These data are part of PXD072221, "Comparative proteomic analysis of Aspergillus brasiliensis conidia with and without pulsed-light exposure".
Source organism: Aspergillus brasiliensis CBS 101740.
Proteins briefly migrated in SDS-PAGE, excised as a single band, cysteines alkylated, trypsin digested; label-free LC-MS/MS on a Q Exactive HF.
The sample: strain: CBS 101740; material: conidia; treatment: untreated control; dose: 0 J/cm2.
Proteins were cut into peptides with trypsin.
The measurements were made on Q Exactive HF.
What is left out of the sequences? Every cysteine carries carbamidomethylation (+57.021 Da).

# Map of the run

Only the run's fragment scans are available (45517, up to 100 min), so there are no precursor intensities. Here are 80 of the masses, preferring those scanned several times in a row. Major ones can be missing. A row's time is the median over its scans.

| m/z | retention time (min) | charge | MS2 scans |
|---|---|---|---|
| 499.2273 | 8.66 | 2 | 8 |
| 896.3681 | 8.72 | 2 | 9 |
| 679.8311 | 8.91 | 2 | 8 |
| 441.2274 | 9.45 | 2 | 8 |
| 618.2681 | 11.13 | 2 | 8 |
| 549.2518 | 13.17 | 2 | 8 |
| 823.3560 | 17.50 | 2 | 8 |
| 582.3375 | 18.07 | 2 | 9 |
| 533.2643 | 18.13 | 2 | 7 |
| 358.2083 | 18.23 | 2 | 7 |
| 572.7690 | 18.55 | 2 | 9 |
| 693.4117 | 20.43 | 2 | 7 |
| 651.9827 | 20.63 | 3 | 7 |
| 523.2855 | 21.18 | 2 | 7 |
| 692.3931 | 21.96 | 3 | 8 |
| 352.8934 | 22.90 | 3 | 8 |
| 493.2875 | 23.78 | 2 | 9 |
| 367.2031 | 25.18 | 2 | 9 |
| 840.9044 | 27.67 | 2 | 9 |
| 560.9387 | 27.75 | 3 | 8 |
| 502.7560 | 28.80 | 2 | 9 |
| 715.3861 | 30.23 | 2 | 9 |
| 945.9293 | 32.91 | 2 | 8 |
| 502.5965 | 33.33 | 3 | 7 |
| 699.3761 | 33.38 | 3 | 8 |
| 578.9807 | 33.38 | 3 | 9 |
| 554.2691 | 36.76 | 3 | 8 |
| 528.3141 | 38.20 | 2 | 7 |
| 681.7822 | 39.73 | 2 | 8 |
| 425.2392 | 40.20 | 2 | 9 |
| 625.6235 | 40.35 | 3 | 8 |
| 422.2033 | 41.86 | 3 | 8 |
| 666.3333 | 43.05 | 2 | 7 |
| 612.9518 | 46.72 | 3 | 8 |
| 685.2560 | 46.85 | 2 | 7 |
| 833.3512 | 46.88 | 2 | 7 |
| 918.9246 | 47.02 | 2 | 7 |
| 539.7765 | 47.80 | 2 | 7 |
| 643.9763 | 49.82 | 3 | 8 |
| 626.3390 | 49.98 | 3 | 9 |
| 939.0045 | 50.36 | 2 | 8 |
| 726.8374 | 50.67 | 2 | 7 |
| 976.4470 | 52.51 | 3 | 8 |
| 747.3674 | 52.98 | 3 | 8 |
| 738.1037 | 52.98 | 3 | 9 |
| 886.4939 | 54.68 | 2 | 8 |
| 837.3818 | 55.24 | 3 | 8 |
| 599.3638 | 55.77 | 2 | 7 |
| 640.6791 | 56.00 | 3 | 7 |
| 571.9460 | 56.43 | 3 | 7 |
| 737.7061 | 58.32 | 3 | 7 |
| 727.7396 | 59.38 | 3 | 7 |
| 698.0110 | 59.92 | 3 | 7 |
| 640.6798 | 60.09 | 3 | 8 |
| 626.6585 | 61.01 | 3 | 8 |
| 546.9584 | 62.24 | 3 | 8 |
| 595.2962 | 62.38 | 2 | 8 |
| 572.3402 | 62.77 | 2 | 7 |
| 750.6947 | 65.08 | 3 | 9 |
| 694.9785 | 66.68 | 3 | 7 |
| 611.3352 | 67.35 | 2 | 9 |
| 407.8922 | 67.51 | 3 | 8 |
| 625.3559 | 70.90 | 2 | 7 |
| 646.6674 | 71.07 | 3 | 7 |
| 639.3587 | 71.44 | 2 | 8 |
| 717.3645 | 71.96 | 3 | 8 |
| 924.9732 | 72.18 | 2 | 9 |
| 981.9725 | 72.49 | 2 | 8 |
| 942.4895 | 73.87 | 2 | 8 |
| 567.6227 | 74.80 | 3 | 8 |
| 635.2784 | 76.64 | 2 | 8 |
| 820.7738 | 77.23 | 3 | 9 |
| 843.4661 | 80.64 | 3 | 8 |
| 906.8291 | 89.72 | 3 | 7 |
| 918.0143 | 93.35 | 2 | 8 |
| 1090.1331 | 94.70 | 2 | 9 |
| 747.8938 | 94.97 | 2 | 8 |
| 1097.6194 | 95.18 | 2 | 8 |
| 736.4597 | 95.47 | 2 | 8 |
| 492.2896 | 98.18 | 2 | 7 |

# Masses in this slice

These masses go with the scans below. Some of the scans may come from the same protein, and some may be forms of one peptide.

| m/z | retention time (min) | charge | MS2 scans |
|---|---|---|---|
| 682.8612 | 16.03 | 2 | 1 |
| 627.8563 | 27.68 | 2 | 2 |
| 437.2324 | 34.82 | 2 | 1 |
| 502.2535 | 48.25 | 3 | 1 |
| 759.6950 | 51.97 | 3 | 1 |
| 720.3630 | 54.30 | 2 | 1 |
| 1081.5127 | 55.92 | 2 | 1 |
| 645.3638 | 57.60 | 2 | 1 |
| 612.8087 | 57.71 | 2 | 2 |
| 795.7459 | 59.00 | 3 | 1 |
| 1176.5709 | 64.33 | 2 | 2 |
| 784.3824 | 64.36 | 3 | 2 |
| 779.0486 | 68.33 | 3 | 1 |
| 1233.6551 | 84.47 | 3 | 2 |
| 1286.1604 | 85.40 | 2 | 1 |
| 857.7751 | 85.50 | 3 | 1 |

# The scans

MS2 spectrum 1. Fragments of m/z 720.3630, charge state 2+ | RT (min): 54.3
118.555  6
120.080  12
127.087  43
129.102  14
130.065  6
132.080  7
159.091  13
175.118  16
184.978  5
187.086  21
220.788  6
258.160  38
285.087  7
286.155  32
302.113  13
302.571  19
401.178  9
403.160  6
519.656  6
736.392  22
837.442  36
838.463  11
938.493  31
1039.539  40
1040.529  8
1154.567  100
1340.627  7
Candidate: VWDTTTGYLVER (confident, 99%)
Protein: Transcriptional repressor Tup1 N-terminal domain-containing protein (ASPBRDRAFT_77492, A0A1L9UC97)
Assigned peaks: y1 at 175.118; y6 at 736.392; y7 at 837.442; y8 at 938.493; y9 at 1039.539; y10 at 1154.567; y11 at 1340.627; b2 at 286.155; b3 at 401.178; a2 at 258.160; internal-WD at 302.113; internal-WDT at 403.160; immonium W at 159.091

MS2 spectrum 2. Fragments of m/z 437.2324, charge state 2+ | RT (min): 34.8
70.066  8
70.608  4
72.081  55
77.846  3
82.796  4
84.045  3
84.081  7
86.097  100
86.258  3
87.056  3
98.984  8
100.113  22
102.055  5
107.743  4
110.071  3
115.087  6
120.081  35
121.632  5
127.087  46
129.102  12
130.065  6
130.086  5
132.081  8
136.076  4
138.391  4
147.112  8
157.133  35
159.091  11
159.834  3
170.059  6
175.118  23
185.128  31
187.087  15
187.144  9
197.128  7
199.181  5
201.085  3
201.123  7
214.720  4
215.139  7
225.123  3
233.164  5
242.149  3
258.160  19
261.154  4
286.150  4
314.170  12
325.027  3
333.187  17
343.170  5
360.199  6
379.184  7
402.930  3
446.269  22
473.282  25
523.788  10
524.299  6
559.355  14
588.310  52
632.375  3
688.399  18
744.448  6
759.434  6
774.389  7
Candidate: VWDINAR (confident, 98%)
Protein: Transcriptional repressor Tup1 N-terminal domain-containing protein (ASPBRDRAFT_77492, A0A1L9UC97)
Assigned peaks: y1 at 175.118; y3 at 360.199; y4 at 473.282; y5 at 588.310; y6 at 774.389; b2 at 286.150; y3-NH3 at 343.170; y6-NH3^2 at 379.184; a2 at 258.160; immonium V at 72.081; immonium L/I at 86.097; immonium N at 87.056; immonium W at 159.091

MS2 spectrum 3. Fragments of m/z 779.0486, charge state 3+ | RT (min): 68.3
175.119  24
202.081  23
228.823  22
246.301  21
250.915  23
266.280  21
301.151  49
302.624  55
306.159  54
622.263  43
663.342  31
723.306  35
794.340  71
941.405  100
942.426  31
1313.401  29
Candidate: NSVISVAPSPTNNLFATGSGDMR (fairly confident, 90%)
Protein: Transcriptional repressor Tup1 N-terminal domain-containing protein (ASPBRDRAFT_77492, A0A1L9UC97)
Assigned peaks: y1 at 175.119; y2 at 306.159; y6 at 622.263; y7 at 723.306; y8 at 794.340; y9 at 941.405; b2 at 202.081; b3 at 301.151; y6-H2O^2 at 302.624

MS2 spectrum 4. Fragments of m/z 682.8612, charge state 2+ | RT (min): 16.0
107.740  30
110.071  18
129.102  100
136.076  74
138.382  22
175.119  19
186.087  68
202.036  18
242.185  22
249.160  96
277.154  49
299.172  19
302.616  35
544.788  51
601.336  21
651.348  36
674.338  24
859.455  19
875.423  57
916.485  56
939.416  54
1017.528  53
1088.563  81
Candidate: YLATGAEDKQIR (confident, 99%)
Protein: Transcriptional repressor Tup1 N-terminal domain-containing protein (ASPBRDRAFT_77492, A0A1L9UC97)
Assigned peaks: y1 at 175.119; y7 at 859.455; y8 at 916.485; y9 at 1017.528; y10 at 1088.563; y10^2 at 544.788; y11^2 at 601.336; b2 at 277.154; a2 at 249.160; p-NH3^2 at 674.338; immonium Y at 136.076

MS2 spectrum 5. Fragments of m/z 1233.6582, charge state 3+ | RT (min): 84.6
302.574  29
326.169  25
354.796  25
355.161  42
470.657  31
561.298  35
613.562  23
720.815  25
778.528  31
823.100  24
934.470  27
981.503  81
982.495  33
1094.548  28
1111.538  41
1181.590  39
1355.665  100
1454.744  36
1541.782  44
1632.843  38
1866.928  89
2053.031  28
Candidate: LQKPVLVIAITDGQPAGEPLDSVSSSISYAVSEVAR via the M+2 peak (doubtful, 35%); LQKPVLVIAITDGQ[+0.9840]PAGEPLDSVSSSISYAVSEVAR via the M+1 peak (doubtful, 20%)
Protein: VWFA domain-containing protein (ASPBRDRAFT_178676, A0A1L9UGZ4), if the peptide is right
Assigned peaks for the first candidate: y5 at 561.298; y9 at 981.503; y13 at 1355.665; y14 at 1454.744; y15 at 1541.782; y18 at 1866.928; y20 at 2053.031; b7 at 778.528; internal-PLD at 326.169; internal-PAGE at 355.161

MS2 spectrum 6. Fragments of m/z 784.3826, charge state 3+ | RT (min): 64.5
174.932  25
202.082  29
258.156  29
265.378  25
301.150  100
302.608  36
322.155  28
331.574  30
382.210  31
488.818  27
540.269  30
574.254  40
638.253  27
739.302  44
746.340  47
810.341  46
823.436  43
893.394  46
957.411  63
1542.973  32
Compared with scan 3, the neutral mass is about 16.00 Da heavier. Recurring here: scan 3's b2 and b3. Moved by the same mass: that scan's y2 to 322.155, y6 to 638.253, y7 to 739.302, y8 to 810.341, y9 to 957.411.
Candidate: NSVISVAPSPTNNLFATGSGDM[+15.9949]R (fairly confident, 90%)
Protein: Transcriptional repressor Tup1 N-terminal domain-containing protein (ASPBRDRAFT_77492, A0A1L9UC97)
Assigned peaks: y2 at 322.155; y6 at 638.253; y7 at 739.302; y8 at 810.341; y9 at 957.411; b2 at 202.082; b3 at 301.150; y2-CH4SO at 258.156; y6-CH4SO at 574.254; y8-CH4SO at 746.340

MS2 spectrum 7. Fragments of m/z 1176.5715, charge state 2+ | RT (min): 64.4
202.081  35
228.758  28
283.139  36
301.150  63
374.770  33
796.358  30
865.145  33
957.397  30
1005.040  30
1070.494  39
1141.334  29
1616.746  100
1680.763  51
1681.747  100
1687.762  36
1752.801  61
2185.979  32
Candidate: NSVISVAPSPTNNLFATGSGDM[+15.9949]R via the M+1 peak (doubtful, 35%); NSVISVAPSPTNN[+0.9840]LFATGSGDM[+15.9949]R (doubtful, 25%)
Protein: Transcriptional repressor Tup1 N-terminal domain-containing protein (ASPBRDRAFT_77492, A0A1L9UC97), if the peptide is right
Assigned peaks for the first candidate: y9 at 957.397; y10 at 1070.494; y16 at 1680.763; b2 at 202.081; b3 at 301.150; b3-H2O at 283.139

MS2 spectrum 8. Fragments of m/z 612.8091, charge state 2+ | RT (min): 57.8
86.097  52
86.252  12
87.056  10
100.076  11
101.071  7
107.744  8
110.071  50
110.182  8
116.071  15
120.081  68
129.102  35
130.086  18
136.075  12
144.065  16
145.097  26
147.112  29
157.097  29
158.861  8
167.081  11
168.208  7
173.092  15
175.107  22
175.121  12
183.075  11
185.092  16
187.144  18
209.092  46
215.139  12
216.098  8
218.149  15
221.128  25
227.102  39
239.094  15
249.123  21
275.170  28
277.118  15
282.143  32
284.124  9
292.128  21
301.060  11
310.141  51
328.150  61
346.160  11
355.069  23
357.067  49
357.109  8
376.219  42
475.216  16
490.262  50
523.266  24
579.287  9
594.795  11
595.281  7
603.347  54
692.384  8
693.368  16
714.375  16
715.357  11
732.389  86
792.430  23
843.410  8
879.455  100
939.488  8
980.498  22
Candidate: [+42.0106]-TTTFELNTGAK (confident, 99%)
Protein: D-xylose reductase [NAD(P)H] (ASPBRDRAFT_174976, A0A1L9UR43)
Assigned peaks: y1 at 147.112; y2 at 218.149; y3 at 275.170; y4 at 376.219; y5 at 490.262; y6 at 603.347; y7 at 732.389; y8 at 879.455; y9 at 980.498; b1 at 144.065; b3 at 346.160; y1-H2O at 129.102; y1-NH3 at 130.086; y7-H2O at 714.375; y7-NH3 at 715.357; b2-H2O at 227.102; b3-H2O at 328.150; b4-H2O at 475.216; a1 at 116.071; internal-NT at 216.098; internal-TF-CO at 221.128; internal-TF at 249.123; internal-FE at 277.118; immonium L/I at 86.097; immonium N at 87.056; immonium F at 120.081

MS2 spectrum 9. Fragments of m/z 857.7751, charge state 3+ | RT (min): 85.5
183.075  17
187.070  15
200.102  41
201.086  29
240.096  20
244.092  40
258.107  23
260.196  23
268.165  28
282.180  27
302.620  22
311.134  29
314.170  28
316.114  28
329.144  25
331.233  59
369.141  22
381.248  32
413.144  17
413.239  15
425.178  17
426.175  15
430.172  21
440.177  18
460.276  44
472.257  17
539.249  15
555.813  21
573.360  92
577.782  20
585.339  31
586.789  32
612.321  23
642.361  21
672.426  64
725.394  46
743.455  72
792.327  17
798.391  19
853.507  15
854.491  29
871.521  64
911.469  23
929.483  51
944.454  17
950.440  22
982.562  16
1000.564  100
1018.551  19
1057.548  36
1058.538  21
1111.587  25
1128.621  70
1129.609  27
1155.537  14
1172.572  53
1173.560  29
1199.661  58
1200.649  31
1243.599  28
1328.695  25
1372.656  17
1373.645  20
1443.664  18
Candidate: IPAVGFGTWQDAEAQEQAVLEAIK (fairly confident, 95%)
Protein: D-xylose reductase [NAD(P)H] (ASPBRDRAFT_174976, A0A1L9UR43)
Assigned peaks: y2 at 260.196; y3 at 331.233; y4 at 460.276; y5 at 573.360; y6 at 672.426; y7 at 743.455; y8 at 871.521; y9 at 1000.564; y10 at 1128.621; y11 at 1199.661; y12 at 1328.695; b3 at 282.180; b4 at 381.248; b6 at 585.339; b7 at 642.361; b9 at 929.483; b10 at 1057.548; b11 at 1172.572; b12 at 1243.599; b13 at 1372.656; y8-H2O at 853.507; y8-NH3 at 854.491; y9-H2O at 982.562; y10-NH3 at 1111.587; y10-H2O^2 at 555.813; b8-H2O at 725.394; b9-H2O at 911.469; b11-NH3 at 1155.537; internal-AE-H2O at 183.075; internal-DA at 187.070; internal-AQ at 200.102; internal-AE at 201.086; internal-QE-H2O at 240.096; internal-QD at 244.092; internal-QE at 258.107; internal-PAV at 268.165; internal-EAQ-H2O at 311.134; internal-LEA at 314.170; internal-DAE at 316.114; internal-EAQ at 329.144; internal-AVLE at 413.239; internal-WQD at 430.172; internal-PAVGF at 472.257

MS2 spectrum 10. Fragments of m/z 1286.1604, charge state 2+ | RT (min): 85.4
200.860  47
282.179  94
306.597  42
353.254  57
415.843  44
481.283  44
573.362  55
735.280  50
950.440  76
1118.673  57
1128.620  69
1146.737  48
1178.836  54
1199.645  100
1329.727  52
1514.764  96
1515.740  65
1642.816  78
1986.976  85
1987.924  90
Same neutral mass as scan 9, in a different charge state and at about the same time. Shared peaks include scan 9's b3, y5, y10 and y11.
Candidate: IPAVGFGTWQDAEAQEQAVLEAIK (fairly confident, 90%)
Protein: D-xylose reductase [NAD(P)H] (ASPBRDRAFT_174976, A0A1L9UR43)
Assigned peaks: y5 at 573.362; y10 at 1128.620; y11 at 1199.645; y14 at 1514.764; y15 at 1642.816; y18 at 1986.976; b3 at 282.179

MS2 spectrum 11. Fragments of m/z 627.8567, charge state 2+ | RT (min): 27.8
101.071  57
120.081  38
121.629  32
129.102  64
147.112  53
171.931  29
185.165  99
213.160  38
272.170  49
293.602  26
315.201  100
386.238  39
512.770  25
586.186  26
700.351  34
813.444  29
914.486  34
Candidate: LVQTLANEAPAK (confident, 99%)
Protein: VWFA domain-containing protein (ASPBRDRAFT_178676, A0A1L9UGZ4)
Assigned peaks: y1 at 147.112; y3 at 315.201; y4 at 386.238; y8 at 813.444; y9 at 914.486; b2 at 213.160; y1-H2O at 129.102; y10-H2O^2 at 512.770; a2 at 185.165; immonium Q at 101.071

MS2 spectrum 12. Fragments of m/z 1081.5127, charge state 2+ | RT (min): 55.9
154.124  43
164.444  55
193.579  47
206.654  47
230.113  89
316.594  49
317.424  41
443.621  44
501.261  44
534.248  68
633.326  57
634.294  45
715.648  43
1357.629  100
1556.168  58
Candidate: TQYGQGAVSFQFSQVGNDTK (tentative, 60%)
Protein: VWFA domain-containing protein (ASPBRDRAFT_178676, A0A1L9UGZ4), if the peptide is right
Assigned peaks: y5 at 534.248; y6 at 633.326; y12 at 1357.629; b2 at 230.113

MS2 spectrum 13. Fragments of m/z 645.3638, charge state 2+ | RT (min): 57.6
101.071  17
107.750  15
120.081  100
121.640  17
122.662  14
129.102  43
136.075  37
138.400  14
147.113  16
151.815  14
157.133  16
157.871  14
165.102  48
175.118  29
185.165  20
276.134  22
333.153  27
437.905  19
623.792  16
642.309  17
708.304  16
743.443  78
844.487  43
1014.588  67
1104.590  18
Candidate: FQGLTPLGTSLR (fairly confident, 90%)
Protein: VWFA domain-containing protein (ASPBRDRAFT_178676, A0A1L9UGZ4)
Assigned peaks: y1 at 175.118; y7 at 743.443; y8 at 844.487; y10 at 1014.588; b2 at 276.134; b3 at 333.153; immonium Q at 101.071; immonium F at 120.081

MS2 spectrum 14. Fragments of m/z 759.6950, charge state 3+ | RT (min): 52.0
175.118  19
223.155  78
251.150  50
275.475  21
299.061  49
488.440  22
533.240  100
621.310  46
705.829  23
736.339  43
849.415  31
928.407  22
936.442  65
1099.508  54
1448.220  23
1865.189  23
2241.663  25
Candidate: HIFTGHEQDIYSLDFAGNGR (fairly confident, 90%)
Protein: Transcriptional repressor Tup1 N-terminal domain-containing protein (ASPBRDRAFT_77492, A0A1L9UC97)
Assigned peaks: y1 at 175.118; y6 at 621.310; y7 at 736.339; y8 at 849.415; y9 at 936.442; y10 at 1099.508; b2 at 251.150; b9^2 at 533.240; b12-H2O^2 at 705.829; a2 at 223.155

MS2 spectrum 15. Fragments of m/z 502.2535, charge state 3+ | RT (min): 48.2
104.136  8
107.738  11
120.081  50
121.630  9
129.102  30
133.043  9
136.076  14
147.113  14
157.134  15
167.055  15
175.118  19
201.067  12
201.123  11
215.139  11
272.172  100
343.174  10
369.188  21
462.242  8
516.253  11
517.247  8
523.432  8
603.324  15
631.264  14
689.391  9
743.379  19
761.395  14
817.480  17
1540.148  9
Candidate: ARDFLASLDEDPR (confident, 99%)
Protein: VWFA domain-containing protein (ASPBRDRAFT_178676, A0A1L9UGZ4)
Assigned peaks: y1 at 175.118; y2 at 272.172; y5 at 631.264; b3 at 343.174; b5 at 603.324; b7 at 761.395; y3-H2O at 369.188; b7-H2O at 743.379; internal-SL at 201.123; immonium F at 120.081

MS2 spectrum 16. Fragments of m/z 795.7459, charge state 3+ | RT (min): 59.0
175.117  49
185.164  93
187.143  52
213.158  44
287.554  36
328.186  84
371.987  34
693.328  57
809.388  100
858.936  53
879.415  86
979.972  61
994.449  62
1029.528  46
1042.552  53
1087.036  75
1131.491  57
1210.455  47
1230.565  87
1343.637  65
Candidate: VLDVELVHHLVHDSVVCCVR (confident, 99%)
Protein: Transcriptional repressor Tup1 N-terminal domain-containing protein (ASPBRDRAFT_77492, A0A1L9UC97)
Assigned peaks: y1 at 175.117; y5 at 693.328; y7 at 879.415; y8 at 994.449; y9 at 1131.491; y10 at 1230.565; y11 at 1343.637; y13^2 at 809.388; y14^2 at 858.936; y16^2 at 979.972; y17^2 at 1029.528; y18^2 at 1087.036; b2 at 213.158; b3 at 328.186; b9 at 1042.552; a2 at 185.164

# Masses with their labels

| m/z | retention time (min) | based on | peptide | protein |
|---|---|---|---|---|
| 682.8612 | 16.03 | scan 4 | YLATGAEDKQIR | Transcriptional repressor Tup1 N-terminal domain-containing protein (A0A1L9UC97) |
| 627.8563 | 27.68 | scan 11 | LVQTLANEAPAK | VWFA domain-containing protein (A0A1L9UGZ4) |
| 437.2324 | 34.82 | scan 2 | VWDINAR | Transcriptional repressor Tup1 N-terminal domain-containing protein (A0A1L9UC97) |
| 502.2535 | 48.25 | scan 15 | ARDFLASLDEDPR | VWFA domain-containing protein (A0A1L9UGZ4) |
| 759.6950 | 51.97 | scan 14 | HIFTGHEQDIYSLDFAGNGR | Transcriptional repressor Tup1 N-terminal domain-containing protein (A0A1L9UC97) |
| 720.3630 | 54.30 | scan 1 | VWDTTTGYLVER | Transcriptional repressor Tup1 N-terminal domain-containing protein (A0A1L9UC97) |
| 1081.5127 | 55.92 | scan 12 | TQYGQGAVSFQFSQVGNDTK (uncertain) | VWFA domain-containing protein (A0A1L9UGZ4), if the peptide is right |
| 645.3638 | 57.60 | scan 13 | FQGLTPLGTSLR | VWFA domain-containing protein (A0A1L9UGZ4) |
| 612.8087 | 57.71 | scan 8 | [+42.0106]-TTTFELNTGAK | D-xylose reductase [NAD(P)H] (A0A1L9UR43) |
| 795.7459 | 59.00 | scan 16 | VLDVELVHHLVHDSVVCCVR | Transcriptional repressor Tup1 N-terminal domain-containing protein (A0A1L9UC97) |
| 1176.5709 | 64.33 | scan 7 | NSVISVAPSPTNNLFATGSGDM[+15.9949]R via the M+1 peak (only a guess) | Transcriptional repressor Tup1 N-terminal domain-containing protein (A0A1L9UC97), if the peptide is right |
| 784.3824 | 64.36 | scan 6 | NSVISVAPSPTNNLFATGSGDM[+15.9949]R | Transcriptional repressor Tup1 N-terminal domain-containing protein (A0A1L9UC97) |
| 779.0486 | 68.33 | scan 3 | NSVISVAPSPTNNLFATGSGDMR | Transcriptional repressor Tup1 N-terminal domain-containing protein (A0A1L9UC97) |
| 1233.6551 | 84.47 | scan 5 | LQKPVLVIAITDGQPAGEPLDSVSSSISYAVSEVAR via the M+2 peak (only a guess) | VWFA domain-containing protein (A0A1L9UGZ4), if the peptide is right |
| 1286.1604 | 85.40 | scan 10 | IPAVGFGTWQDAEAQEQAVLEAIK | D-xylose reductase [NAD(P)H] (A0A1L9UR43) |
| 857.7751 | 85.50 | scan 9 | IPAVGFGTWQDAEAQEQAVLEAIK | D-xylose reductase [NAD(P)H] (A0A1L9UR43) |

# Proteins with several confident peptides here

- Scans 1, 2, 3, 4, 6, 14 and 16: 6 peptides of Transcriptional repressor Tup1 N-terminal domain-containing protein (ASPBRDRAFT_77492, A0A1L9UC97). These scans cover residues 273-292, 346-364, 368-387, 441-452 and 557-579 of its 591 residues. Scan 7 may belong here too.
- Scans 8, 9 and 10: 2 peptides of D-xylose reductase [NAD(P)H] (ASPBRDRAFT_174976, A0A1L9UR43). These scans cover residues 2-36 of its 311 residues.
- Scans 11, 13 and 15: 3 peptides of VWFA domain-containing protein (ASPBRDRAFT_178676, A0A1L9UGZ4). These scans cover residues 144-155, 251-262 and 335-347 of its 523 residues. Scans 5 and 12 may belong here too.